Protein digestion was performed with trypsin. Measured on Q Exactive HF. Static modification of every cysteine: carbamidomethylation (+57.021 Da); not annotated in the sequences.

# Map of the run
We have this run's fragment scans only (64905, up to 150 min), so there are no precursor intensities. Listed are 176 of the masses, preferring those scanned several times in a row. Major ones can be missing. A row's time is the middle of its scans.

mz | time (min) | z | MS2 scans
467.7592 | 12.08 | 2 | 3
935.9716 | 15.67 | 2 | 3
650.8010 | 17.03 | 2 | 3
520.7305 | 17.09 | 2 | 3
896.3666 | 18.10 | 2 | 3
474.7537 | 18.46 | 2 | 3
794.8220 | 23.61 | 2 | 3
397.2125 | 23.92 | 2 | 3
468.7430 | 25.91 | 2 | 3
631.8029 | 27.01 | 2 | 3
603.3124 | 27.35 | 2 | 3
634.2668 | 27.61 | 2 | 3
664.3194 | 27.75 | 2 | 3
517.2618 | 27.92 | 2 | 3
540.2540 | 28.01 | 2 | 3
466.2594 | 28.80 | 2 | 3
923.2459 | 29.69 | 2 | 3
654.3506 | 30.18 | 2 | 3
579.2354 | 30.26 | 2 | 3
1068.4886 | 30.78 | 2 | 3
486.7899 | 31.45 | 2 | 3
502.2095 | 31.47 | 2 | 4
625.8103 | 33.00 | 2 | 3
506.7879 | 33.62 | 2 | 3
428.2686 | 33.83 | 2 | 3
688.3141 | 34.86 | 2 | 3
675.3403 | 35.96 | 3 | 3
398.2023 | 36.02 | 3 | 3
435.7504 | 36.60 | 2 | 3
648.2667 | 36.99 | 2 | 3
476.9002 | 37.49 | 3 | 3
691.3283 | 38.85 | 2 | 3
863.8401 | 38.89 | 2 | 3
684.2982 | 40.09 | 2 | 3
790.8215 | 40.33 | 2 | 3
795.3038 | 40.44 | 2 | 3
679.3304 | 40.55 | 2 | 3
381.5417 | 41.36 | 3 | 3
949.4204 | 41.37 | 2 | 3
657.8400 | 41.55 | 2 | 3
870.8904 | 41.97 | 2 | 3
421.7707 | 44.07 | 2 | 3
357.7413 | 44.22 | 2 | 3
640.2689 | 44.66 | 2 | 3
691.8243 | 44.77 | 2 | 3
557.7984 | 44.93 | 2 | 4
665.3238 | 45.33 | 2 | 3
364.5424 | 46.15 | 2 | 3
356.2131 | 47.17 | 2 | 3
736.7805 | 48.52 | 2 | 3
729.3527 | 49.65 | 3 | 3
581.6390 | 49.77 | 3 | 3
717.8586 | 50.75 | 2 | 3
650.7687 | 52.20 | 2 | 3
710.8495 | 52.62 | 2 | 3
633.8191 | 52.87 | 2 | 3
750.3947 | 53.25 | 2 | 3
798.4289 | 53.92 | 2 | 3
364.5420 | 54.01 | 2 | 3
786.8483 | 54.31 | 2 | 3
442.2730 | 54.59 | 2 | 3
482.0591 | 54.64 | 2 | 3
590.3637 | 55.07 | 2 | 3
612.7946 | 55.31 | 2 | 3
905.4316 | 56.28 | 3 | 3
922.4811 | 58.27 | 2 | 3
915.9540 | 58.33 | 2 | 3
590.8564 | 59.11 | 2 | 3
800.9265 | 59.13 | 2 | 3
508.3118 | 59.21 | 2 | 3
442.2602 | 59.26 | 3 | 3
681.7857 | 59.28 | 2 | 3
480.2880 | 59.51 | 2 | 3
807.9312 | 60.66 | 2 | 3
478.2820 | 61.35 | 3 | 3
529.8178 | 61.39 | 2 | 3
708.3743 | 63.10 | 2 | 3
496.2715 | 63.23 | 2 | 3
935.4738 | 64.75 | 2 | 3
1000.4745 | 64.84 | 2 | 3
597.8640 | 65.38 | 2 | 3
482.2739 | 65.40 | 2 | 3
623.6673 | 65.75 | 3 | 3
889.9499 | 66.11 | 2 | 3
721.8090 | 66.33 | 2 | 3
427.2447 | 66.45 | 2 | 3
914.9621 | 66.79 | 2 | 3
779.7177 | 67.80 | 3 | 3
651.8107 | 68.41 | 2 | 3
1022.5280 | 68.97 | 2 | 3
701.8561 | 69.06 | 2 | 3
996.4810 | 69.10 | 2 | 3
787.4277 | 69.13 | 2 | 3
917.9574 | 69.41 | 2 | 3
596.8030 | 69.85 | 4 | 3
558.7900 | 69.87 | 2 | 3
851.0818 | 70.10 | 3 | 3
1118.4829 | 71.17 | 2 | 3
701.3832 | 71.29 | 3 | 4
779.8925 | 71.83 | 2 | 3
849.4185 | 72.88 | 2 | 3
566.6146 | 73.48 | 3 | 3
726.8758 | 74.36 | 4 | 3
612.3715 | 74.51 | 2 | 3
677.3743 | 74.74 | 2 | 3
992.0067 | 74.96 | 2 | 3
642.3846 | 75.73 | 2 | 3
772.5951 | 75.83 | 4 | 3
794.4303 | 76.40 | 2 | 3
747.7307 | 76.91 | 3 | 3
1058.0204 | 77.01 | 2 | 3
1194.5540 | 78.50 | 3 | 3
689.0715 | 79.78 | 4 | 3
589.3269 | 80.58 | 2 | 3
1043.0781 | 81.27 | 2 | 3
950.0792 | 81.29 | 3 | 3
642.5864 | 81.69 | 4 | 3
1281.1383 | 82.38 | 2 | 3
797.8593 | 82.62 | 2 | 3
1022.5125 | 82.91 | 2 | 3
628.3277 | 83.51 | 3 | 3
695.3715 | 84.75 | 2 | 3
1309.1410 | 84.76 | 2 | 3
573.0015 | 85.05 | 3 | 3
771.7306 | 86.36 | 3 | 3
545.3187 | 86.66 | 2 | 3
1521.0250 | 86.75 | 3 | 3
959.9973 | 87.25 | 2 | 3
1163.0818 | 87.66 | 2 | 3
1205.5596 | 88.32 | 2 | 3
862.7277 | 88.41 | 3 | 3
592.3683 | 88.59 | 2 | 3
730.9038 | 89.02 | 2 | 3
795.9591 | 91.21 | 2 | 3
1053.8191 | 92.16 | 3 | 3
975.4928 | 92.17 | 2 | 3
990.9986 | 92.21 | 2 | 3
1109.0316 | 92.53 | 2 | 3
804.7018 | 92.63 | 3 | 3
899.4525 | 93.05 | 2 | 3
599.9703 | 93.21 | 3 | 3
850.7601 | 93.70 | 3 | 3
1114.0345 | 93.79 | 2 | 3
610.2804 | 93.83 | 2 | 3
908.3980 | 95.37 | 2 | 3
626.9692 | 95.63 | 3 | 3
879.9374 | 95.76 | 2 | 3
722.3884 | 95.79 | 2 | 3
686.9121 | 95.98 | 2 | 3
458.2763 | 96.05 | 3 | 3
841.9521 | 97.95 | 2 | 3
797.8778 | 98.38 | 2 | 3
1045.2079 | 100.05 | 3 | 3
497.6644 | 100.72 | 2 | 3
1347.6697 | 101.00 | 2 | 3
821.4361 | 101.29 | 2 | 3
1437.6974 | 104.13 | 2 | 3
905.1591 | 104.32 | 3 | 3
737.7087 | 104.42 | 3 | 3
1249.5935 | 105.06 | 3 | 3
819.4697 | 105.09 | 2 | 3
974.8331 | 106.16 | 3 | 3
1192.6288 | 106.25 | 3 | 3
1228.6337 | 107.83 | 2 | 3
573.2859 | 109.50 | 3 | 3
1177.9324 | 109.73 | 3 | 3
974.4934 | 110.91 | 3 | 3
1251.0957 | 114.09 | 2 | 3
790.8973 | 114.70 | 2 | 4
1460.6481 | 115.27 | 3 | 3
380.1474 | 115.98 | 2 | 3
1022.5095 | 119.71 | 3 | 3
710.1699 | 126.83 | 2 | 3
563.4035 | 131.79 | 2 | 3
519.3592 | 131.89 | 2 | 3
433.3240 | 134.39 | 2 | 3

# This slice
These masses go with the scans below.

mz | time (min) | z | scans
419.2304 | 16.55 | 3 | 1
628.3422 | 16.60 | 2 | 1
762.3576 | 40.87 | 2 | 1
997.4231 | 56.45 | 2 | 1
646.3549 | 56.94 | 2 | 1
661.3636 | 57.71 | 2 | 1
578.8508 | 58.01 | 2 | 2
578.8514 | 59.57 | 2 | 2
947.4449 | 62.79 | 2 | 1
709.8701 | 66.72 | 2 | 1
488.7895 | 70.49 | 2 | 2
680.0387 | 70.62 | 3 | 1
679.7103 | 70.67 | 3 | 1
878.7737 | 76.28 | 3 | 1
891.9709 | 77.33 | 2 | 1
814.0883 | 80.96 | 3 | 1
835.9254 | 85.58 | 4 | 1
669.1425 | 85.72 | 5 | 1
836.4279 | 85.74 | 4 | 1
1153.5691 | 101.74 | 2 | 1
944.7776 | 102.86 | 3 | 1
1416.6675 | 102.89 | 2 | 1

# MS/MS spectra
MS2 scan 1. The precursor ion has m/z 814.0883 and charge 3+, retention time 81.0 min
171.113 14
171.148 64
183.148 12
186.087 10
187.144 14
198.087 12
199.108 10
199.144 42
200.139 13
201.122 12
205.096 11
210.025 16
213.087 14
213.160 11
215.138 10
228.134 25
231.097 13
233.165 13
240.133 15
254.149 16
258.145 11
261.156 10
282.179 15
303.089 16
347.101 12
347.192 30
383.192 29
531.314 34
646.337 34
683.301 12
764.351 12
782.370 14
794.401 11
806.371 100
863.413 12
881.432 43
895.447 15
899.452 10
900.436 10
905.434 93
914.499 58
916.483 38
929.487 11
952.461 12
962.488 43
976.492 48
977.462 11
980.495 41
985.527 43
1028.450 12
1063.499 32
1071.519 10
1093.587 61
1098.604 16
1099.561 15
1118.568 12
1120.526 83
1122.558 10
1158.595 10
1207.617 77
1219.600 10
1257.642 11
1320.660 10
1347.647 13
Candidates:
* VVTVEEHSVIGGLGSAVCDALAEK | 0.99
Assignments:
171.113 14 int(IG)
171.148 64 a2
183.148 12 unknown
186.087 10 unknown
187.144 14 unknown
198.087 12 unknown
199.108 10 unknown
199.144 42 b2
200.139 13 unknown
201.122 12 int(VT)
205.096 11 unknown
210.025 16 unknown
213.087 14 unknown
213.160 11 int(VI)
215.138 10 unknown
228.134 25 int(IGG)
231.097 13 unknown
233.165 13 unknown
240.133 15 unknown
254.149 16 unknown
258.145 11 y2-H2O
261.156 10 unknown
282.179 15 b3-H2O
303.089 16 unknown
347.101 12 int(CDA)
347.192 30 y3
383.192 29 unknown
531.314 34 y5
646.337 34 y6
683.301 12 unknown
764.351 12 unknown
782.370 14 unknown
794.401 11 b7
806.371 100 y7
863.413 12 b8-H2O
881.432 43 b8
895.447 15 unknown
899.452 10 unknown
900.436 10 unknown
905.434 93 y8
914.499 58 unknown
916.483 38 unknown
929.487 11 unknown
952.461 12 unknown
962.488 43 b9-H2O
976.492 48 y9
977.462 11 unknown
980.495 41 b9
985.527 43 unknown
1028.450 12 unknown
1063.499 32 y10
1071.519 10 unknown
1093.587 61 b10
1098.604 16 unknown
1099.561 15 unknown
1118.568 12 unknown
1120.526 83 y11
1122.558 10 unknown
1158.595 10 unknown
1207.617 77 b12
1219.600 10 unknown
1257.642 11 unknown
1320.660 10 unknown
1347.647 13 y14

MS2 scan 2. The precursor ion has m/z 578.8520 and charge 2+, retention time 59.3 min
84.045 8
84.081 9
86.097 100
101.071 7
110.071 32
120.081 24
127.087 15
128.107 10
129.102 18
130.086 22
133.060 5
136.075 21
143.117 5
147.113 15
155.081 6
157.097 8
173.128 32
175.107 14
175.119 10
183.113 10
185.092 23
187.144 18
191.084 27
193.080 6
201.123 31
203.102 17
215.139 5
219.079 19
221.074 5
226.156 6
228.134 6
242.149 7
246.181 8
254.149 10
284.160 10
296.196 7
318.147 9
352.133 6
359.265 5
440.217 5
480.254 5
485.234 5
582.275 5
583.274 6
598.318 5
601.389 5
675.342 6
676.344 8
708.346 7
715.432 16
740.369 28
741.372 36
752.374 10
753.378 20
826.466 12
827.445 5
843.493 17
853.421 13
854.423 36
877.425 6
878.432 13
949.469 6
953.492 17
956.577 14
Candidates:
* ITVQNLEIVK | 0.99
Assignments:
84.045 8 imm E-H2O
84.081 9 imm K-NH3
86.097 100 imm L/I
101.071 7 imm Q
110.071 32 unknown
120.081 24 unknown
127.087 15 unknown
128.107 10 unknown
129.102 18 y1-H2O
130.086 22 y1-NH3
133.060 5 unknown
136.075 21 unknown
143.117 5 unknown
147.113 15 y1
155.081 6 unknown
157.097 8 unknown
173.128 32 unknown
175.107 14 unknown
175.119 10 unknown
183.113 10 unknown
185.092 23 unknown
187.144 18 a2
191.084 27 unknown
193.080 6 unknown
201.123 31 unknown
203.102 17 unknown
215.139 5 b2
219.079 19 unknown
221.074 5 unknown
226.156 6 unknown
228.134 6 unknown
242.149 7 unknown
246.181 8 y2
254.149 10 unknown
284.160 10 unknown
296.196 7 b3-H2O
318.147 9 unknown
352.133 6 unknown
359.265 5 y3
440.217 5 unknown
480.254 5 unknown
485.234 5 int(QNLE)
582.275 5 unknown
583.274 6 unknown
598.318 5 unknown
601.389 5 y5
675.342 6 unknown
676.344 8 unknown
708.346 7 unknown
715.432 16 y6
740.369 28 unknown
741.372 36 unknown
752.374 10 unknown
753.378 20 unknown
826.466 12 y7-NH3
827.445 5 unknown
843.493 17 y7
853.421 13 unknown
854.423 36 unknown
877.425 6 unknown
878.432 13 unknown
949.469 6 unknown
953.492 17 unknown
956.577 14 unknown
Likely also present: M[+15.9949]AVGFM[+15.9949]LAHPYGFTR [z=3] - 175.119: y1, 219.079: b2, 318.147: b3, 480.254: y4, 740.369: y6, 877.425: y7

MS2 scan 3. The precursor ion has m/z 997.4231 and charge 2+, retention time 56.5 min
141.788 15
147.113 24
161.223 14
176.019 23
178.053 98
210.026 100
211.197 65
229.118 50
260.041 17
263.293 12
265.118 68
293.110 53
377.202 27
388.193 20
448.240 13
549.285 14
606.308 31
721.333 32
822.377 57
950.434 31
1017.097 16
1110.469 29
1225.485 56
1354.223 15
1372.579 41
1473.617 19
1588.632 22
Candidates:
* EYLDTFDCGATN[+0.9840]GTATEK | 0.99
Assignments:
141.788 15 unknown
147.113 24 y1
161.223 14 unknown
176.019 23 unknown
178.053 98 unknown
210.026 100 unknown
211.197 65 unknown
229.118 50 int(LD)
260.041 17 unknown
263.293 12 unknown
265.118 68 a2
293.110 53 b2
377.202 27 y3
388.193 20 b3-H2O
448.240 13 y4
549.285 14 y5
606.308 31 y6
721.333 32 y7
822.377 57 y8
950.434 31 y10
1017.097 16 unknown
1110.469 29 y11
1225.485 56 y12
1354.223 15 unknown
1372.579 41 y13
1473.617 19 y14
1588.632 22 y15

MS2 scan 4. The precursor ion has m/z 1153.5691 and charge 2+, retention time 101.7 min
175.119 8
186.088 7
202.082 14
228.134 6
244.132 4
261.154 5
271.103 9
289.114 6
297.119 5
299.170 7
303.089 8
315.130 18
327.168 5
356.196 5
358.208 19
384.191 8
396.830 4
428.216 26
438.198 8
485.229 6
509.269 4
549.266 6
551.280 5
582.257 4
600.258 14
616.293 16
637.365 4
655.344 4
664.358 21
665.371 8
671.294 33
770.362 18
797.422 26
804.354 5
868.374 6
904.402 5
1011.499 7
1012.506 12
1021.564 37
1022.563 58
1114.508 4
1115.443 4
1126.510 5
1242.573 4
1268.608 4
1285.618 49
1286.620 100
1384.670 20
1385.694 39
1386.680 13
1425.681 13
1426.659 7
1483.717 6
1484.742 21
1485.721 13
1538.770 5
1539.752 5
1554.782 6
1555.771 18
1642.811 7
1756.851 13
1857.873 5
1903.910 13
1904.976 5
Candidates:
* SNSIFN[+0.9840]SAVVPFEDGYVGVFR as its M+1 isotope | 0.90
Assignments:
175.119 8 y1
186.088 7 unknown
202.082 14 b2
228.134 6 unknown
244.132 4 unknown
261.154 5 unknown
271.103 9 b3-H2O
289.114 6 b3
297.119 5 unknown
299.170 7 unknown
303.089 8 unknown
315.130 18 unknown
327.168 5 unknown
356.196 5 unknown
358.208 19 unknown
384.191 8 b4-H2O
396.830 4 unknown
428.216 26 unknown
438.198 8 unknown
485.229 6 unknown
509.269 4 unknown
549.266 6 b5
551.280 5 unknown
582.257 4 unknown
600.258 14 unknown
616.293 16 unknown
637.365 4 unknown
655.344 4 unknown
664.358 21 unknown
665.371 8 unknown
671.294 33 unknown
770.362 18 unknown
797.422 26 y7
804.354 5 b8-H2O
868.374 6 unknown
904.402 5 b9-NH3
1011.499 7 unknown
1012.506 12 unknown
1021.564 37 unknown
1022.563 58 unknown
1114.508 4 unknown
1115.443 4 unknown
1126.510 5 unknown
1242.573 4 unknown
1268.608 4 y11-NH3
1285.618 49 y11
1286.620 100 y11 isotope
1384.670 20 y12
1385.694 39 unknown
1386.680 13 unknown
1425.681 13 unknown
1426.659 7 unknown
1483.717 6 unknown
1484.742 21 unknown
1485.721 13 unknown
1538.770 5 unknown
1539.752 5 unknown
1554.782 6 y14
1555.771 18 unknown
1642.811 7 unknown
1756.851 13 y16
1857.873 5 unknown
1903.910 13 y17
1904.976 5 unknown

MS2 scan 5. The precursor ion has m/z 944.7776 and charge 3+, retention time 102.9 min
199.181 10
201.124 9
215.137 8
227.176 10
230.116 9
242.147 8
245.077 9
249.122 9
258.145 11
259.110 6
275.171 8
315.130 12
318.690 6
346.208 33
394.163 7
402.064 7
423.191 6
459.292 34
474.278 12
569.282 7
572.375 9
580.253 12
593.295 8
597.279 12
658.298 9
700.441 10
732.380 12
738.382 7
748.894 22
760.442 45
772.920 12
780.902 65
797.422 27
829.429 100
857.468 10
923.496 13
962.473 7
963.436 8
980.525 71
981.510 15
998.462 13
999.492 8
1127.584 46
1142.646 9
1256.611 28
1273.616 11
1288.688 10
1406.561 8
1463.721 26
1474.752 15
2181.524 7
Candidates:
* GQGPAWSNSLFEDNAEFGYGMLLAQK as its M+2 isotope | 0.80
* GQGPAWSNSLFEDN[+0.9840]AEFGYGMLLAQK as its M+1 isotope | 0.05
Either deamidation, or the instrument picked a heavier isotope.
Assignments under the best match:
199.181 10 unknown
201.124 9 unknown
215.137 8 unknown
227.176 10 unknown
230.116 9 unknown
242.147 8 unknown
245.077 9 unknown
249.122 9 unknown
258.145 11 y2-NH3
259.110 6 unknown
275.171 8 y2
315.130 12 int(NAE)
318.690 6 unknown
346.208 33 y3
394.163 7 unknown
402.064 7 unknown
423.191 6 unknown
459.292 34 y4
474.278 12 unknown
569.282 7 a6
572.375 9 y5
580.253 12 b6-NH3
593.295 8 unknown
597.279 12 b6
658.298 9 unknown
700.441 10 unknown
732.380 12 unknown
738.382 7 unknown
748.894 22 unknown
760.442 45 y7
772.920 12 unknown
780.902 65 unknown
797.422 27 unknown
829.429 100 unknown
857.468 10 unknown
923.496 13 y8
962.473 7 unknown
963.436 8 unknown
980.525 71 y9
981.510 15 unknown
998.462 13 b10
999.492 8 unknown
1127.584 46 y10
1142.646 9 unknown
1256.611 28 y11
1273.616 11 unknown
1288.688 10 unknown
1406.561 8 unknown
1463.721 26 unknown
1474.752 15 unknown
2181.524 7 unknown

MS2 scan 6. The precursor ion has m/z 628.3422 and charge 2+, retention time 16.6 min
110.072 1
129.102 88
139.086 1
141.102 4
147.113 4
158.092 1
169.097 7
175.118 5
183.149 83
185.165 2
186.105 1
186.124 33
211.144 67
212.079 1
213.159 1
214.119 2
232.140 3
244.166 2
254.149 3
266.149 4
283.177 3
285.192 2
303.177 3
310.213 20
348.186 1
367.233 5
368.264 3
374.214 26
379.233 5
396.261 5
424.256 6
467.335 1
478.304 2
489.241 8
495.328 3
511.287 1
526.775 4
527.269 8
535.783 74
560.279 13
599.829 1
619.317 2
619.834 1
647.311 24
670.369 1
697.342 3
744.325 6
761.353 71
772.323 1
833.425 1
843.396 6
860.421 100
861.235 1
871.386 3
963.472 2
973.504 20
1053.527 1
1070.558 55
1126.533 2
Candidates:
* GKPIVNSADAAGR | 0.99
Assignments:
110.072 1 unknown
129.102 88 unknown
139.086 1 unknown
141.102 4 unknown
147.113 4 unknown
158.092 1 y1-NH3
169.097 7 b2-NH3
175.118 5 y1
183.149 83 int(PI-CO)
185.165 2 int(IV-CO)
186.105 1 unknown
186.124 33 b2
211.144 67 int(PI)
212.079 1 unknown
213.159 1 int(IV)
214.119 2 int(VN)
232.140 3 y2
244.166 2 unknown
254.149 3 unknown
266.149 4 b3-NH3
283.177 3 b3
285.192 2 unknown
303.177 3 y3
310.213 20 int(PIV)
348.186 1 unknown
367.233 5 unknown
368.264 3 a4
374.214 26 y4
379.233 5 b4-NH3
396.261 5 b4
424.256 6 int(PIVN)
467.335 1 a5
478.304 2 b5-NH3
489.241 8 y5
495.328 3 b5
511.287 1 int(PIVNS)
526.775 4 y11-H2O++
527.269 8 y11-NH3++
535.783 74 y11++
560.279 13 y6
599.829 1 y12++
619.317 2 unknown
619.834 1 prec-NH3++
647.311 24 y7
670.369 1 unknown
697.342 3 unknown
744.325 6 y8-NH3
761.353 71 y8
772.323 1 unknown
833.425 1 unknown
843.396 6 y9-NH3
860.421 100 y9
861.235 1 unknown
871.386 3 unknown
963.472 2 unknown
973.504 20 y10
1053.527 1 y11-NH3
1070.558 55 y11
1126.533 2 unknown

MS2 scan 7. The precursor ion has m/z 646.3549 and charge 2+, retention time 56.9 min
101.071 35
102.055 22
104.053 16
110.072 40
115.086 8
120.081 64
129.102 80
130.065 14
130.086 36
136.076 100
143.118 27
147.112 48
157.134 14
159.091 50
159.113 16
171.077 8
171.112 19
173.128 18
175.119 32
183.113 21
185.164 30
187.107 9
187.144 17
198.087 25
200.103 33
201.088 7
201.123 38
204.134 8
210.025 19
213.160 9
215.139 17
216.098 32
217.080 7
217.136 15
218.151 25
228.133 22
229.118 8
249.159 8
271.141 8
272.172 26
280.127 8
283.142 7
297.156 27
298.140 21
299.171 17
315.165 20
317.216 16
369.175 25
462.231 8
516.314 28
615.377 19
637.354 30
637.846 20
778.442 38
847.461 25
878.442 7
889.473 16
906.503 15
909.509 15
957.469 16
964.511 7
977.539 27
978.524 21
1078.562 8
Candidates:
* QSVAQYVAQVAK | 0.99
Assignments:
101.071 35 a1
102.055 22 unknown
104.053 16 unknown
110.072 40 unknown
115.086 8 unknown
120.081 64 unknown
129.102 80 y1-H2O
130.065 14 unknown
130.086 36 y1-NH3
136.076 100 imm Y
143.118 27 int(VA-CO)
147.112 48 y1
157.134 14 unknown
159.091 50 unknown
159.113 16 int(SV-CO)
171.077 8 unknown
171.112 19 int(VA)
173.128 18 unknown
175.119 32 unknown
183.113 21 unknown
185.164 30 unknown
187.107 9 int(SV)
187.144 17 unknown
198.087 25 b2-H2O
200.103 33 int(AQ)
201.088 7 unknown
201.123 38 y2-NH3
204.134 8 unknown
210.025 19 unknown
213.160 9 unknown
215.139 17 unknown
216.098 32 b2
217.080 7 unknown
217.136 15 unknown
218.151 25 y2
228.133 22 int(QV)
229.118 8 unknown
249.159 8 unknown
271.141 8 unknown
272.172 26 unknown
280.127 8 unknown
283.142 7 unknown
297.156 27 b3-H2O
298.140 21 b3-NH3
299.171 17 int(VAQ)
315.165 20 b3
317.216 16 y3
369.175 25 b4-NH3
462.231 8 int(VAQY)
516.314 28 y5
615.377 19 y6
637.354 30 prec-H2O++
637.846 20 prec-NH3++
778.442 38 y7
847.461 25 unknown
878.442 7 unknown
889.473 16 y8-NH3
906.503 15 y8
909.509 15 unknown
957.469 16 b9-H2O
964.511 7 unknown
977.539 27 y9
978.524 21 unknown
1078.562 8 unknown

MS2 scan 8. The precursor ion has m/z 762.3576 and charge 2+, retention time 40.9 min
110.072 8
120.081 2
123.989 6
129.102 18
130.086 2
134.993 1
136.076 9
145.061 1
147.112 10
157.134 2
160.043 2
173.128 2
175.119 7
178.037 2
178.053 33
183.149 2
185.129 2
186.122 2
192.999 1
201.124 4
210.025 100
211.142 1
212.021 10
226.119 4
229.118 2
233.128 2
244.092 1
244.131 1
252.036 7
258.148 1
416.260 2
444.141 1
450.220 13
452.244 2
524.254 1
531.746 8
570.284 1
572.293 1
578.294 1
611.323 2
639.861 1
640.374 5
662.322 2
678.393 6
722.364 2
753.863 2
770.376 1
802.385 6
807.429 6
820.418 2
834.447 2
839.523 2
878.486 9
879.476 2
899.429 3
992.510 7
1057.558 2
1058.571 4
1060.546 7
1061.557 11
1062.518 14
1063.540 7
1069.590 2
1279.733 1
Candidates:
* SGSNDANAEYVGALR | 0.90
Assignments:
110.072 8 unknown
120.081 2 unknown
123.989 6 unknown
129.102 18 unknown
130.086 2 unknown
134.993 1 unknown
136.076 9 imm Y
145.061 1 b2
147.112 10 unknown
157.134 2 unknown
160.043 2 unknown
173.128 2 unknown
175.119 7 y1
178.037 2 unknown
178.053 33 unknown
183.149 2 unknown
185.129 2 unknown
186.122 2 unknown
192.999 1 unknown
201.124 4 unknown
210.025 100 unknown
211.142 1 unknown
212.021 10 unknown
226.119 4 unknown
229.118 2 unknown
233.128 2 unknown
244.092 1 unknown
244.131 1 unknown
252.036 7 unknown
258.148 1 unknown
416.260 2 y4
444.141 1 b5-NH3
450.220 13 unknown
452.244 2 unknown
524.254 1 unknown
531.746 8 unknown
570.284 1 unknown
572.293 1 unknown
578.294 1 unknown
611.323 2 unknown
639.861 1 unknown
640.374 5 unknown
662.322 2 unknown
678.393 6 y6
722.364 2 unknown
753.863 2 unknown
770.376 1 unknown
802.385 6 unknown
807.429 6 y7
820.418 2 unknown
834.447 2 unknown
839.523 2 unknown
878.486 9 y8
879.476 2 unknown
899.429 3 unknown
992.510 7 y9
1057.558 2 unknown
1058.571 4 unknown
1060.546 7 unknown
1061.557 11 unknown
1062.518 14 unknown
1063.540 7 y10
1069.590 2 unknown
1279.733 1 unknown

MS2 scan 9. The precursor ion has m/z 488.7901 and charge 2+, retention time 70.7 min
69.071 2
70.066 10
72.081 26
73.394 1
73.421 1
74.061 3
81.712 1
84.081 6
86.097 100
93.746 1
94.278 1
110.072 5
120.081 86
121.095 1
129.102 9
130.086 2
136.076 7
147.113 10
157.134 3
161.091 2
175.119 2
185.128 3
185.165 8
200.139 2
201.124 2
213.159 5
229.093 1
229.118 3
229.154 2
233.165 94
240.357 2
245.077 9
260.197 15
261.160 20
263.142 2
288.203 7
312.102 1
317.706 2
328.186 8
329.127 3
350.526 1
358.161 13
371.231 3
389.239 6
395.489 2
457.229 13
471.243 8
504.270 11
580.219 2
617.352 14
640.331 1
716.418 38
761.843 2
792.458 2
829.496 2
Candidates:
* FIVLDELK | 0.99
Assignments:
69.071 2 unknown
70.066 10 unknown
72.081 26 imm V
73.394 1 unknown
73.421 1 unknown
74.061 3 unknown
81.712 1 unknown
84.081 6 imm K-NH3
86.097 100 imm L/I
93.746 1 unknown
94.278 1 unknown
110.072 5 unknown
120.081 86 imm F
121.095 1 unknown
129.102 9 y1-H2O
130.086 2 y1-NH3
136.076 7 unknown
147.113 10 y1
157.134 3 unknown
161.091 2 unknown
175.119 2 unknown
185.128 3 unknown
185.165 8 int(IV-CO)
200.139 2 unknown
201.124 2 int(LD-CO)
213.159 5 int(IV)
229.093 1 unknown
229.118 3 int(LD)
229.154 2 unknown
233.165 94 a2
240.357 2 unknown
245.077 9 int(DE)
260.197 15 y2
261.160 20 b2
263.142 2 unknown
288.203 7 unknown
312.102 1 unknown
317.706 2 unknown
328.186 8 int(VLD)
329.127 3 unknown
350.526 1 unknown
358.161 13 int(LDE)
371.231 3 y3-H2O
389.239 6 y3
395.489 2 unknown
457.229 13 int(VLDE)
471.243 8 int(LDEL)
504.270 11 y4
580.219 2 unknown
617.352 14 y5
640.331 1 unknown
716.418 38 y6
761.843 2 unknown
792.458 2 unknown
829.496 2 y7

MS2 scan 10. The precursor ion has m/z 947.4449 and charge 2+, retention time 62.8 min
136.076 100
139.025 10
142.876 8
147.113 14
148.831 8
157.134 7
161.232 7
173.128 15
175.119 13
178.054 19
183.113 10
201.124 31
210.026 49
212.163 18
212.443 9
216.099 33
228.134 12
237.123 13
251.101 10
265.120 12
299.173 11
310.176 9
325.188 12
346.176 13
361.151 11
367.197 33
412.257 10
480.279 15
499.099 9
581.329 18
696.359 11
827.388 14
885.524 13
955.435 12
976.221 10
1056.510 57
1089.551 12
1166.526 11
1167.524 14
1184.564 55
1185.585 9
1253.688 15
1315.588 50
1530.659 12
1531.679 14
Candidates:
* VTYSQMQTQMDTLGYK | 0.99
Assignments:
136.076 100 imm Y
139.025 10 unknown
142.876 8 unknown
147.113 14 y1
148.831 8 unknown
157.134 7 unknown
161.232 7 unknown
173.128 15 a2
175.119 13 unknown
178.054 19 unknown
183.113 10 b2-H2O
201.124 31 b2
210.026 49 unknown
212.163 18 unknown
212.443 9 unknown
216.099 33 int(SQ)
228.134 12 unknown
237.123 13 int(TY-CO)
251.101 10 int(YS)
265.120 12 int(TY)
299.173 11 unknown
310.176 9 y2
325.188 12 unknown
346.176 13 b3-H2O
361.151 11 int(MQT)
367.197 33 y3
412.257 10 unknown
480.279 15 y4
499.099 9 unknown
581.329 18 y5
696.359 11 y6
827.388 14 y7
885.524 13 unknown
955.435 12 unknown
976.221 10 unknown
1056.510 57 y9
1089.551 12 unknown
1166.526 11 unknown
1167.524 14 y10-NH3
1184.564 55 y10
1185.585 9 unknown
1253.688 15 unknown
1315.588 50 y11
1530.659 12 unknown
1531.679 14 unknown

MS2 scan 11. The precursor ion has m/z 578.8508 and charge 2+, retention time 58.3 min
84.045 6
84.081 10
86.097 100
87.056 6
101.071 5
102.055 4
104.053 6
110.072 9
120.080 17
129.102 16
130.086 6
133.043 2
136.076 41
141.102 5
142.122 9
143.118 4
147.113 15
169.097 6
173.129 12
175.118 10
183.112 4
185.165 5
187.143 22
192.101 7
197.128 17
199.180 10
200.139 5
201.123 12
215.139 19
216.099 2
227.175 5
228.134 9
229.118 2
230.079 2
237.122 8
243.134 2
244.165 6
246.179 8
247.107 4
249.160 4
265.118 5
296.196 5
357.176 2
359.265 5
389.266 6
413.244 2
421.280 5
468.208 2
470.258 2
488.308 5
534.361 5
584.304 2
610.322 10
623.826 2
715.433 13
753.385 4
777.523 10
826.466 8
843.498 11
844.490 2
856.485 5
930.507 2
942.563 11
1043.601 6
The same precursor as scan 2. Recurring here: that scan's b2, y1, y2, y3, y6 and y7.
Candidates:
* ITVQNLEIVK | 0.99
Assignments:
84.045 6 imm E-H2O
84.081 10 imm K-NH3
86.097 100 imm L/I
87.056 6 imm N
101.071 5 imm Q
102.055 4 imm E
104.053 6 unknown
110.072 9 unknown
120.080 17 unknown
129.102 16 y1-H2O
130.086 6 y1-NH3
133.043 2 unknown
136.076 41 unknown
141.102 5 unknown
142.122 9 unknown
143.118 4 unknown
147.113 15 y1
169.097 6 unknown
173.129 12 int(TV-CO)
175.118 10 unknown
183.112 4 int(TV-H2O)
185.165 5 unknown
187.143 22 a2
192.101 7 unknown
197.128 17 b2-H2O
199.180 10 unknown
200.139 5 int(VQ-CO)
201.123 12 int(TV)
215.139 19 b2
216.099 2 unknown
227.175 5 unknown
228.134 9 int(VQ)
229.118 2 unknown
230.079 2 unknown
237.122 8 unknown
243.134 2 int(LE)
244.165 6 unknown
246.179 8 y2
247.107 4 unknown
249.160 4 unknown
265.118 5 unknown
296.196 5 b3-H2O
357.176 2 int(NLE)
359.265 5 y3
389.266 6 unknown
413.244 2 y7-H2O++
421.280 5 unknown
468.208 2 unknown
470.258 2 int(NLEI)
488.308 5 y4
534.361 5 unknown
584.304 2 unknown
610.322 10 unknown
623.826 2 unknown
715.433 13 y6
753.385 4 unknown
777.523 10 unknown
826.466 8 y7-NH3
843.498 11 y7
844.490 2 unknown
856.485 5 unknown
930.507 2 unknown
942.563 11 y8
1043.601 6 y9

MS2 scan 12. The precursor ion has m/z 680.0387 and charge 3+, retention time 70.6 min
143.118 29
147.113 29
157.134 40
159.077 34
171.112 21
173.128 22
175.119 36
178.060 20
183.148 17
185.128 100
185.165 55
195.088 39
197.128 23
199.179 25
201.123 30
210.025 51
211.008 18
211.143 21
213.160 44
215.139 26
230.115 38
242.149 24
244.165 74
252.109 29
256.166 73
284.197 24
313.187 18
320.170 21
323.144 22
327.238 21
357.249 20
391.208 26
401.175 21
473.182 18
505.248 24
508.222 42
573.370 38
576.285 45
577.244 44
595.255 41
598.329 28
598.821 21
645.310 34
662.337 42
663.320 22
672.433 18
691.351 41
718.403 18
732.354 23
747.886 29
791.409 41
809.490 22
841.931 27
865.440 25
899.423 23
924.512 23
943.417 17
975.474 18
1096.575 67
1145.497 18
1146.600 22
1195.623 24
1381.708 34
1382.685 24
Candidates:
* IAAVTSLGEVGDDHVTALIR as its M+1 isotope | 0.99
Assignments:
143.118 29 unknown
147.113 29 unknown
157.134 40 a2
159.077 34 unknown
171.112 21 unknown
173.128 22 unknown
175.119 36 y1
178.060 20 unknown
183.148 17 unknown
185.128 100 b2
185.165 55 unknown
195.088 39 unknown
197.128 23 unknown
199.179 25 unknown
201.123 30 unknown
210.025 51 unknown
211.008 18 unknown
211.143 21 unknown
213.160 44 unknown
215.139 26 unknown
230.115 38 unknown
242.149 24 int(AAV)
244.165 74 unknown
252.109 29 unknown
256.166 73 b3
284.197 24 unknown
313.187 18 unknown
320.170 21 unknown
323.144 22 unknown
327.238 21 unknown
357.249 20 unknown
391.208 26 unknown
401.175 21 unknown
473.182 18 unknown
505.248 24 unknown
508.222 42 unknown
573.370 38 y5
576.285 45 unknown
577.244 44 unknown
595.255 41 unknown
598.329 28 y11++
598.821 21 unknown
645.310 34 unknown
662.337 42 unknown
663.320 22 unknown
672.433 18 y6
691.351 41 y13++
718.403 18 unknown
732.354 23 unknown
747.886 29 y14++
791.409 41 y15++
809.490 22 y7
841.931 27 y16++
865.440 25 unknown
899.423 23 unknown
924.512 23 y8
943.417 17 unknown
975.474 18 unknown
1096.575 67 y10
1145.497 18 unknown
1146.600 22 unknown
1195.623 24 y11
1381.708 34 y13
1382.685 24 unknown

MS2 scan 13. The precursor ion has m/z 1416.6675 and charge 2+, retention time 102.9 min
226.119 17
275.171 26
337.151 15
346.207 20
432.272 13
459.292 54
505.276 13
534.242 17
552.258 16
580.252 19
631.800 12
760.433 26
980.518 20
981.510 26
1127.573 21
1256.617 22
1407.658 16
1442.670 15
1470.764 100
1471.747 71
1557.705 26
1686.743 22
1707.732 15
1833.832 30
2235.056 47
Candidates:
* GQGPAWSNSLFEDN[+0.9840]AEFGYGMLLAQK as its M+1 isotope | 0.85
* none of these | 0.15
Assignments:
226.119 17 int(GPA)
275.171 26 y2
337.151 15 unknown
346.207 20 y3
432.272 13 unknown
459.292 54 y4
505.276 13 unknown
534.242 17 unknown
552.258 16 unknown
580.252 19 b6-NH3
631.800 12 unknown
760.433 26 y7
980.518 20 y9
981.510 26 unknown
1127.573 21 y10
1256.617 22 y11
1407.658 16 prec-NH3++
1442.670 15 y13
1470.764 100 unknown
1471.747 71 unknown
1557.705 26 y14
1686.743 22 y15
1707.732 15 unknown
1833.832 30 y16
2235.056 47 y20

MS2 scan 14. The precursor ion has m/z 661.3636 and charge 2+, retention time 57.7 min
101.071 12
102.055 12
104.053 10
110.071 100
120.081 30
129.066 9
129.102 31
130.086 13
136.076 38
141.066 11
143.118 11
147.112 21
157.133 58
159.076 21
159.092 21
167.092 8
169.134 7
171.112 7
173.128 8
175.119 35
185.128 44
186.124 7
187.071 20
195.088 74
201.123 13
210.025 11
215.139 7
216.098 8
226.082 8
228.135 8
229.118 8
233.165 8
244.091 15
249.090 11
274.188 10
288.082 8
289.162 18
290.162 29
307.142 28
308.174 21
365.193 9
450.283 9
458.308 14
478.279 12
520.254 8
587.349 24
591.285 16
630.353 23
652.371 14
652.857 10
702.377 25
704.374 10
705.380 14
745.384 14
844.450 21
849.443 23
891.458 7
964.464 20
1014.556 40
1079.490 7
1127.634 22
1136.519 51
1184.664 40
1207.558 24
Candidates:
* HGIGIVDIVENR | 0.99
Assignments:
101.071 12 unknown
102.055 12 imm E
104.053 10 unknown
110.071 100 imm H
120.081 30 unknown
129.066 9 unknown
129.102 31 unknown
130.086 13 unknown
136.076 38 unknown
141.066 11 unknown
143.118 11 unknown
147.112 21 unknown
157.133 58 unknown
159.076 21 unknown
159.092 21 unknown
167.092 8 a2
169.134 7 unknown
171.112 7 unknown
173.128 8 unknown
175.119 35 y1
185.128 44 unknown
186.124 7 unknown
187.071 20 unknown
195.088 74 b2
201.123 13 unknown
210.025 11 unknown
215.139 7 unknown
216.098 8 unknown
226.082 8 unknown
228.135 8 int(GIG)
229.118 8 unknown
233.165 8 unknown
244.091 15 unknown
249.090 11 unknown
274.188 10 unknown
288.082 8 unknown
289.162 18 y2
290.162 29 b3-H2O
307.142 28 unknown
308.174 21 b3
365.193 9 b4
450.283 9 a5
458.308 14 unknown
478.279 12 b5
520.254 8 unknown
587.349 24 unknown
591.285 16 unknown
630.353 23 y5
652.371 14 unknown
652.857 10 prec-NH3++
702.377 25 unknown
704.374 10 unknown
705.380 14 unknown
745.384 14 y6
844.450 21 y7
849.443 23 unknown
891.458 7 unknown
964.464 20 unknown
1014.556 40 y9
1079.490 7 unknown
1127.634 22 y10
1136.519 51 unknown
1184.664 40 y11
1207.558 24 unknown

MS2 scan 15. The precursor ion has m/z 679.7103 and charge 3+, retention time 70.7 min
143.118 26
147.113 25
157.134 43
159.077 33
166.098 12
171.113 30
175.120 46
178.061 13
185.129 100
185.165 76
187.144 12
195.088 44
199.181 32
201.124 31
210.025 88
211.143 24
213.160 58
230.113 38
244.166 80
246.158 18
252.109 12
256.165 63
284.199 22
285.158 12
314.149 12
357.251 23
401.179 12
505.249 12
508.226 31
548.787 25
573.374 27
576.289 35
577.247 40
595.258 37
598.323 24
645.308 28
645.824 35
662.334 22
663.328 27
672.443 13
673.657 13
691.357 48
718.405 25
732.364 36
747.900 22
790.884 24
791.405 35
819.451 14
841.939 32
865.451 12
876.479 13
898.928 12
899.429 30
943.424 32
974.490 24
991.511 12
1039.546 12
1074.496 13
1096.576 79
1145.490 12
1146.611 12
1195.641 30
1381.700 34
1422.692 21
Candidates:
* IAAVTSLGEVGDDHVTALIR | 0.90
Assignments:
143.118 26 unknown
147.113 25 unknown
157.134 43 a2
159.077 33 unknown
166.098 12 unknown
171.113 30 unknown
175.120 46 y1
178.061 13 unknown
185.129 100 b2
185.165 76 unknown
187.144 12 unknown
195.088 44 unknown
199.181 32 unknown
201.124 31 unknown
210.025 88 unknown
211.143 24 unknown
213.160 58 unknown
230.113 38 unknown
244.166 80 unknown
246.158 18 unknown
252.109 12 unknown
256.165 63 b3
284.199 22 unknown
285.158 12 unknown
314.149 12 unknown
357.251 23 unknown
401.179 12 unknown
505.249 12 unknown
508.226 31 unknown
548.787 25 y10++
573.374 27 y5
576.289 35 unknown
577.247 40 unknown
595.258 37 unknown
598.323 24 y11++
645.308 28 unknown
645.824 35 unknown
662.334 22 unknown
663.328 27 unknown
672.443 13 y6
673.657 13 unknown
691.357 48 y13++
718.405 25 unknown
732.364 36 unknown
747.900 22 y14++
790.884 24 unknown
791.405 35 y15++
819.451 14 unknown
841.939 32 y16++
865.451 12 unknown
876.479 13 unknown
898.928 12 unknown
899.429 30 unknown
943.424 32 unknown
974.490 24 unknown
991.511 12 unknown
1039.546 12 y9
1074.496 13 unknown
1096.576 79 y10
1145.490 12 unknown
1146.611 12 unknown
1195.641 30 y11
1381.700 34 y13
1422.692 21 unknown

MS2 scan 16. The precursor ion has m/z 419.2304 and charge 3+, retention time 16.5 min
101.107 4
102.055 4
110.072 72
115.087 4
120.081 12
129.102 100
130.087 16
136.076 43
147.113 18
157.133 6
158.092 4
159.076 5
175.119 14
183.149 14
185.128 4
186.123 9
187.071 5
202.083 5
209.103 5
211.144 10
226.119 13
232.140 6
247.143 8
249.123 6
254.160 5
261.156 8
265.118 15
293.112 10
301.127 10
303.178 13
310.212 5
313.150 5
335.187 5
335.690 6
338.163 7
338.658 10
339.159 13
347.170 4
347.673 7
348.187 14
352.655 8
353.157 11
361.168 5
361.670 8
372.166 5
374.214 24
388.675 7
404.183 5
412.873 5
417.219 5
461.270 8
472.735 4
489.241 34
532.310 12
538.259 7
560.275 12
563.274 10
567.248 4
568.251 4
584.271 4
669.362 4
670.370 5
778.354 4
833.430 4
The same neutral mass as scan 6, at another charge and at about the same time. Shared peaks include that scan's b2, y1, y2, y3, y4, y5 and y6.
Candidates:
* GKPIVNSADAAGR | 0.99
Assignments:
101.107 4 imm K
102.055 4 unknown
110.072 72 unknown
115.087 4 unknown
120.081 12 unknown
129.102 100 unknown
130.087 16 unknown
136.076 43 unknown
147.113 18 unknown
157.133 6 unknown
158.092 4 y1-NH3
159.076 5 unknown
175.119 14 y1
183.149 14 unknown
185.128 4 unknown
186.123 9 b2
187.071 5 unknown
202.083 5 unknown
209.103 5 unknown
211.144 10 unknown
226.119 13 unknown
232.140 6 y2
247.143 8 unknown
249.123 6 unknown
254.160 5 unknown
261.156 8 unknown
265.118 15 unknown
293.112 10 unknown
301.127 10 unknown
303.178 13 y3
310.212 5 unknown
313.150 5 unknown
335.187 5 unknown
335.690 6 unknown
338.163 7 unknown
338.658 10 unknown
339.159 13 unknown
347.170 4 unknown
347.673 7 unknown
348.187 14 unknown
352.655 8 unknown
353.157 11 unknown
361.168 5 unknown
361.670 8 unknown
372.166 5 unknown
374.214 24 y4
388.675 7 unknown
404.183 5 unknown
412.873 5 unknown
417.219 5 unknown
461.270 8 unknown
472.735 4 unknown
489.241 34 y5
532.310 12 unknown
538.259 7 unknown
560.275 12 y6
563.274 10 unknown
567.248 4 unknown
568.251 4 unknown
584.271 4 unknown
669.362 4 unknown
670.370 5 unknown
778.354 4 unknown
833.430 4 unknown

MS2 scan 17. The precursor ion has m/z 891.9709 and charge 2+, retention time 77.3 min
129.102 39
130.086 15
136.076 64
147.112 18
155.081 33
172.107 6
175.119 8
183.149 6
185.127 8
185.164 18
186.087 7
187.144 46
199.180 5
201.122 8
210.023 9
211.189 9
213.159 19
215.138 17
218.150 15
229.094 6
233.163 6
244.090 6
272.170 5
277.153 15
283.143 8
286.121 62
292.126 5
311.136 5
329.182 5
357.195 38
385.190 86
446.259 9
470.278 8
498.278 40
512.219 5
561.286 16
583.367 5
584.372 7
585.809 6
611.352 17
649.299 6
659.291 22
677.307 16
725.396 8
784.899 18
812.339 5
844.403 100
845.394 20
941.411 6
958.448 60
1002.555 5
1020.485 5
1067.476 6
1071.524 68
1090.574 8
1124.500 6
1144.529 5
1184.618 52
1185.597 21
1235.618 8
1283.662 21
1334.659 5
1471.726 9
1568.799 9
Candidates:
* TIPGMVILNPADDVEAK | 0.99
Assignments:
129.102 39 y1-H2O
130.086 15 y1-NH3
136.076 64 unknown
147.112 18 y1
155.081 33 int(PG)
172.107 6 unknown
175.119 8 unknown
183.149 6 unknown
185.127 8 unknown
185.164 18 int(VI-CO)
186.087 7 unknown
187.144 46 a2
199.180 5 unknown
201.122 8 y2-NH3
210.023 9 unknown
211.189 9 unknown
213.159 19 int(VI)
215.138 17 b2
218.150 15 y2
229.094 6 unknown
233.163 6 unknown
244.090 6 unknown
272.170 5 unknown
277.153 15 unknown
283.143 8 unknown
286.121 62 int(PGM)
292.126 5 unknown
311.136 5 unknown
329.182 5 y3-H2O
357.195 38 unknown
385.190 86 int(PGMV)
446.259 9 y4
470.278 8 unknown
498.278 40 unknown
512.219 5 unknown
561.286 16 y5
583.367 5 unknown
584.372 7 unknown
585.809 6 unknown
611.352 17 unknown
649.299 6 unknown
659.291 22 y6-NH3
677.307 16 unknown
725.396 8 unknown
784.899 18 y15++
812.339 5 unknown
844.403 100 y8
845.394 20 unknown
941.411 6 y9-NH3
958.448 60 y9
1002.555 5 unknown
1020.485 5 unknown
1067.476 6 unknown
1071.524 68 y10
1090.574 8 unknown
1124.500 6 unknown
1144.529 5 unknown
1184.618 52 y11
1185.597 21 unknown
1235.618 8 unknown
1283.662 21 y12
1334.659 5 unknown
1471.726 9 y14
1568.799 9 y15

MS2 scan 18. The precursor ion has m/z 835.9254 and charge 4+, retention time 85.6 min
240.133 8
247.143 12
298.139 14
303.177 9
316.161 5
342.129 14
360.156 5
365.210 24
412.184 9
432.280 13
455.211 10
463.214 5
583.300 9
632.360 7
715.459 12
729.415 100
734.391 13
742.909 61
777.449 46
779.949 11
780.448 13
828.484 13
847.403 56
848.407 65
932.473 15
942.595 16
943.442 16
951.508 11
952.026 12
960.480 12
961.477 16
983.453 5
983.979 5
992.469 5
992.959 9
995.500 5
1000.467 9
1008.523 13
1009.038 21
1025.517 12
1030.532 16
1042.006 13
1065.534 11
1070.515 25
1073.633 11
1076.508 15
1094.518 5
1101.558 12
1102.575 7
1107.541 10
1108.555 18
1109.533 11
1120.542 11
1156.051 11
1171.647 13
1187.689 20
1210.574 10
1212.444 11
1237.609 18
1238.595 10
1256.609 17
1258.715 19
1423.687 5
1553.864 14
Candidates:
* EKFIEQGEDLTWAAEHVVGVASDVPEDIKK as its M+1 isotope | 0.90
Assignments:
240.133 8 b2-H2O
247.143 12 unknown
298.139 14 unknown
303.177 9 unknown
316.161 5 unknown
342.129 14 int(PED)
360.156 5 unknown
365.210 24 y6++
412.184 9 unknown
432.280 13 unknown
455.211 10 int(PEDI)
463.214 5 unknown
583.300 9 unknown
632.360 7 y5
715.459 12 unknown
729.415 100 y6
734.391 13 unknown
742.909 61 unknown
777.449 46 unknown
779.949 11 unknown
780.448 13 unknown
828.484 13 y7
847.403 56 unknown
848.407 65 unknown
932.473 15 unknown
942.595 16 unknown
943.442 16 b8-H2O
951.508 11 unknown
952.026 12 unknown
960.480 12 unknown
961.477 16 b8
983.453 5 b17-H2O++
983.979 5 b17-NH3++
992.469 5 b17++
992.959 9 unknown
995.500 5 unknown
1000.467 9 unknown
1008.523 13 unknown
1009.038 21 unknown
1025.517 12 y19++
1030.532 16 y9
1042.006 13 b18++
1065.534 11 unknown
1070.515 25 b19++
1073.633 11 unknown
1076.508 15 b9
1094.518 5 unknown
1101.558 12 y10
1102.575 7 unknown
1107.541 10 unknown
1108.555 18 unknown
1109.533 11 unknown
1120.542 11 unknown
1156.051 11 unknown
1171.647 13 unknown
1187.689 20 unknown
1210.574 10 unknown
1212.444 11 unknown
1237.609 18 unknown
1238.595 10 unknown
1256.609 17 b23++
1258.715 19 unknown
1423.687 5 unknown
1553.864 14 unknown

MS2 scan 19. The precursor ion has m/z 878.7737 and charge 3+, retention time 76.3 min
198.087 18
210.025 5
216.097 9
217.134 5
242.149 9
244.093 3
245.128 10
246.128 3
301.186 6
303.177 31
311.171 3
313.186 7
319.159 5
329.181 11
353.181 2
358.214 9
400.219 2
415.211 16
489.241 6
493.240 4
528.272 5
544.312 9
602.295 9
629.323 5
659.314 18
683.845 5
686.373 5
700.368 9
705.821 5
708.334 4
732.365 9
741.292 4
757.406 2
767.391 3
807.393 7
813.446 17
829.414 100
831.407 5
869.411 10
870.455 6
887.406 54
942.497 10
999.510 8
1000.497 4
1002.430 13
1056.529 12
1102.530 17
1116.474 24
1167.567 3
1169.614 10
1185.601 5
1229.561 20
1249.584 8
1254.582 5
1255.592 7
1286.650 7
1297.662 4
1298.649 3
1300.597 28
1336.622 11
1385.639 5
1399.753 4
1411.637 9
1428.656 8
Candidates:
* KASEAAAAIGEGLQSFCIPGSVADQR as its M+1 isotope | 0.98
Assignments:
198.087 18 int(QS-H2O)
210.025 5 unknown
216.097 9 int(QS)
217.134 5 unknown
242.149 9 int(LQ)
244.093 3 int(DQ)
245.128 10 unknown
246.128 3 unknown
301.186 6 unknown
303.177 31 y2
311.171 3 int(LQS-H2O)
313.186 7 int(AAIG)
319.159 5 unknown
329.181 11 int(LQS)
353.181 2 unknown
358.214 9 unknown
400.219 2 unknown
415.211 16 y8++
489.241 6 y4
493.240 4 unknown
528.272 5 unknown
544.312 9 unknown
602.295 9 unknown
629.323 5 b7
659.314 18 unknown
683.845 5 b15-H2O++
686.373 5 unknown
700.368 9 b8
705.821 5 unknown
708.334 4 unknown
732.365 9 y7
741.292 4 unknown
757.406 2 unknown
767.391 3 unknown
807.393 7 unknown
813.446 17 b9
829.414 100 y8
831.407 5 unknown
869.411 10 unknown
870.455 6 unknown
887.406 54 unknown
942.497 10 y9
999.510 8 b11
1000.497 4 unknown
1002.430 13 unknown
1056.529 12 b12
1102.530 17 y10
1116.474 24 unknown
1167.567 3 unknown
1169.614 10 b13
1185.601 5 unknown
1229.561 20 unknown
1249.584 8 y11
1254.582 5 unknown
1255.592 7 unknown
1286.650 7 unknown
1297.662 4 b14
1298.649 3 unknown
1300.597 28 unknown
1336.622 11 y12
1385.639 5 unknown
1399.753 4 unknown
1411.637 9 unknown
1428.656 8 unknown

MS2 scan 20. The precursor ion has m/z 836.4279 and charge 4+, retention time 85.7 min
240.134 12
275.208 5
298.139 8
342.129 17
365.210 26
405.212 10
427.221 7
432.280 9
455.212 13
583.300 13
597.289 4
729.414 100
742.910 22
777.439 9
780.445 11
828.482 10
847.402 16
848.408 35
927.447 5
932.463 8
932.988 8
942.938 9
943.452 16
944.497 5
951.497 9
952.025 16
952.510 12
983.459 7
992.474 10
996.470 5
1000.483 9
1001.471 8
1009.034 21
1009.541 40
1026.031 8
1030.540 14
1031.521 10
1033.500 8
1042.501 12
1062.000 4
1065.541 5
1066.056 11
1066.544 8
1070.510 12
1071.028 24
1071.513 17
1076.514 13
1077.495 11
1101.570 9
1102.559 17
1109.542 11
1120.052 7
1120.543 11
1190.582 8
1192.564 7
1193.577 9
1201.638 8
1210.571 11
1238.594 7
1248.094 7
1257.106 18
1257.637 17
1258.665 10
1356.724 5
Candidates:
* EKFIEQGEDLTWAAEHVVGVASDVPEDIKK as its M+3 isotope | 0.90
Assignments:
240.134 12 b2-H2O
275.208 5 y2
298.139 8 unknown
342.129 17 int(PED)
365.210 26 y6++
405.212 10 b3
427.221 7 unknown
432.280 9 unknown
455.212 13 int(PEDI)
583.300 13 unknown
597.289 4 unknown
729.414 100 y6
742.910 22 unknown
777.439 9 unknown
780.445 11 unknown
828.482 10 y7
847.402 16 unknown
848.408 35 unknown
927.447 5 unknown
932.463 8 unknown
932.988 8 unknown
942.938 9 b16++
943.452 16 b8-H2O
944.497 5 unknown
951.497 9 unknown
952.025 16 unknown
952.510 12 unknown
983.459 7 b17-H2O++
992.474 10 b17++
996.470 5 unknown
1000.483 9 unknown
1001.471 8 unknown
1009.034 21 unknown
1009.541 40 unknown
1026.031 8 unknown
1030.540 14 y9
1031.521 10 unknown
1033.500 8 b18-NH3++
1042.501 12 unknown
1062.000 4 b19-NH3++
1065.541 5 unknown
1066.056 11 unknown
1066.544 8 unknown
1070.510 12 b19++
1071.028 24 unknown
1071.513 17 unknown
1076.514 13 unknown
1077.495 11 unknown
1101.570 9 y10
1102.559 17 unknown
1109.542 11 unknown
1120.052 7 b20++
1120.543 11 unknown
1190.582 8 b22-NH3++
1192.564 7 unknown
1193.577 9 unknown
1201.638 8 unknown
1210.571 11 unknown
1238.594 7 unknown
1248.094 7 b23-NH3++
1257.106 18 unknown
1257.637 17 unknown
1258.665 10 unknown
1356.724 5 y13

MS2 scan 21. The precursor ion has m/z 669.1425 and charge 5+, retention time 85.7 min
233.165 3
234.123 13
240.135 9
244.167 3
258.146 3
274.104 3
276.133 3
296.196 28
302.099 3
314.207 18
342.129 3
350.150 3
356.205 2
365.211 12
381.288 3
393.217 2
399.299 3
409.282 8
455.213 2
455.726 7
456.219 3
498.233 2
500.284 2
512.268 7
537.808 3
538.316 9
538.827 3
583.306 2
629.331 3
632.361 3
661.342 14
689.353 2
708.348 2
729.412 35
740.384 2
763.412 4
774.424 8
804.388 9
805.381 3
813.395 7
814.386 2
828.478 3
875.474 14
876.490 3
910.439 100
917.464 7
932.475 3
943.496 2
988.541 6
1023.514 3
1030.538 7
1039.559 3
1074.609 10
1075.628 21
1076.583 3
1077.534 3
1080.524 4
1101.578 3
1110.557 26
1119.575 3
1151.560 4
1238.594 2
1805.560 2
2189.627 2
Candidates:
* EKFIEQGEDLTWAAEHVVGVASDVPEDIKK as its M+2 isotope | 0.85
* none of these | 0.15
Assignments:
233.165 3 unknown
234.123 13 unknown
240.135 9 b2-H2O
244.167 3 unknown
258.146 3 b2
274.104 3 unknown
276.133 3 unknown
296.196 28 unknown
302.099 3 unknown
314.207 18 unknown
342.129 3 unknown
350.150 3 unknown
356.205 2 y6-H2O++
365.211 12 y6++
381.288 3 unknown
393.217 2 unknown
399.299 3 unknown
409.282 8 unknown
455.213 2 unknown
455.726 7 unknown
456.219 3 unknown
498.233 2 unknown
500.284 2 b4-H2O
512.268 7 unknown
537.808 3 unknown
538.316 9 unknown
538.827 3 unknown
583.306 2 unknown
629.331 3 y12++
632.361 3 y5
661.342 14 unknown
689.353 2 unknown
708.348 2 unknown
729.412 35 y6
740.384 2 unknown
763.412 4 unknown
774.424 8 unknown
804.388 9 unknown
805.381 3 unknown
813.395 7 unknown
814.386 2 unknown
828.478 3 y7
875.474 14 unknown
876.490 3 unknown
910.439 100 unknown
917.464 7 unknown
932.475 3 unknown
943.496 2 y8
988.541 6 unknown
1023.514 3 unknown
1030.538 7 y9
1039.559 3 unknown
1074.609 10 unknown
1075.628 21 unknown
1076.583 3 unknown
1077.534 3 unknown
1080.524 4 unknown
1101.578 3 y10
1110.557 26 unknown
1119.575 3 unknown
1151.560 4 unknown
1238.594 2 unknown
1805.560 2 unknown
2189.627 2 unknown

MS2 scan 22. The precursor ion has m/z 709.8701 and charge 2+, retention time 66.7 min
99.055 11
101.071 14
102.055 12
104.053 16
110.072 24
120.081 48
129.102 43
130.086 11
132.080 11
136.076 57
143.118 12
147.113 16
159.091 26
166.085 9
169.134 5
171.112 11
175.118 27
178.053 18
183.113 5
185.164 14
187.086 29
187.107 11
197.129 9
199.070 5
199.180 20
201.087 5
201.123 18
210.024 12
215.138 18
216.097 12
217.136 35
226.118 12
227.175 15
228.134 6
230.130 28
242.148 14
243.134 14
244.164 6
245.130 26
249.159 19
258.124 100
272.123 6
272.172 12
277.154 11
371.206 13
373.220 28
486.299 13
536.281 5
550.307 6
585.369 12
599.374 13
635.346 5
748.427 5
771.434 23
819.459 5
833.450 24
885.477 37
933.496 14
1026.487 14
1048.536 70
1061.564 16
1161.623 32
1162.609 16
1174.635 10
Candidates:
* AWIYNGEVLPTR | 0.90
Assignments:
99.055 11 unknown
101.071 14 unknown
102.055 12 imm E
104.053 16 unknown
110.072 24 unknown
120.081 48 unknown
129.102 43 unknown
130.086 11 unknown
132.080 11 unknown
136.076 57 imm Y
143.118 12 unknown
147.113 16 unknown
159.091 26 imm W
166.085 9 unknown
169.134 5 unknown
171.112 11 unknown
175.118 27 y1
178.053 18 unknown
183.113 5 unknown
185.164 14 unknown
187.086 29 unknown
187.107 11 unknown
197.129 9 unknown
199.070 5 unknown
199.180 20 unknown
201.087 5 unknown
201.123 18 unknown
210.024 12 unknown
215.138 18 unknown
216.097 12 unknown
217.136 35 unknown
226.118 12 unknown
227.175 15 unknown
228.134 6 unknown
230.130 28 a2
242.148 14 unknown
243.134 14 unknown
244.164 6 unknown
245.130 26 unknown
249.159 19 unknown
258.124 100 b2
272.123 6 unknown
272.172 12 unknown
277.154 11 unknown
371.206 13 b3
373.220 28 y3
486.299 13 y4
536.281 5 unknown
550.307 6 unknown
585.369 12 y5
599.374 13 unknown
635.346 5 unknown
748.427 5 unknown
771.434 23 y7
819.459 5 unknown
833.450 24 unknown
885.477 37 y8
933.496 14 unknown
1026.487 14 unknown
1048.536 70 y9
1061.564 16 unknown
1161.623 32 y10
1162.609 16 unknown
1174.635 10 unknown

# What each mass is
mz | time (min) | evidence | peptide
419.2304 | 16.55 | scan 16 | GKPIVNSADAAGR
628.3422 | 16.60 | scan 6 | GKPIVNSADAAGR
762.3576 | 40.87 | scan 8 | SGSNDANAEYVGALR
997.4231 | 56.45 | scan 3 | EYLDTFDCGATN[+0.9840]GTATEK
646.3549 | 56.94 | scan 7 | QSVAQYVAQVAK
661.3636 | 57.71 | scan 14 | HGIGIVDIVENR
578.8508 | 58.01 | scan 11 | ITVQNLEIVK
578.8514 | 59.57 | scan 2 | ITVQNLEIVK
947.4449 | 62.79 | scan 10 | VTYSQMQTQMDTLGYK
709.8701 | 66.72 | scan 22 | AWIYNGEVLPTR
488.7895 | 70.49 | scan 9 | FIVLDELK
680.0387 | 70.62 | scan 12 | IAAVTSLGEVGDDHVTALIR as its M+1 isotope
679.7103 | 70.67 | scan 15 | IAAVTSLGEVGDDHVTALIR
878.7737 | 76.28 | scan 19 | KASEAAAAIGEGLQSFCIPGSVADQR as its M+1 isotope
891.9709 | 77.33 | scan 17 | TIPGMVILNPADDVEAK
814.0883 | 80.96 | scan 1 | VVTVEEHSVIGGLGSAVCDALAEK
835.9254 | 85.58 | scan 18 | EKFIEQGEDLTWAAEHVVGVASDVPEDIKK as its M+1 isotope
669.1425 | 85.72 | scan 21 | EKFIEQGEDLTWAAEHVVGVASDVPEDIKK as its M+2 isotope
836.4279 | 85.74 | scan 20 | EKFIEQGEDLTWAAEHVVGVASDVPEDIKK as its M+3 isotope
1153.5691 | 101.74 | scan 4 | SNSIFN[+0.9840]SAVVPFEDGYVGVFR as its M+1 isotope
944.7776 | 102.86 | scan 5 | GQGPAWSNSLFEDNAEFGYGMLLAQK as its M+2 isotope (uncertain)
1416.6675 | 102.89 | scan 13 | GQGPAWSNSLFEDN[+0.9840]AEFGYGMLLAQK as its M+1 isotope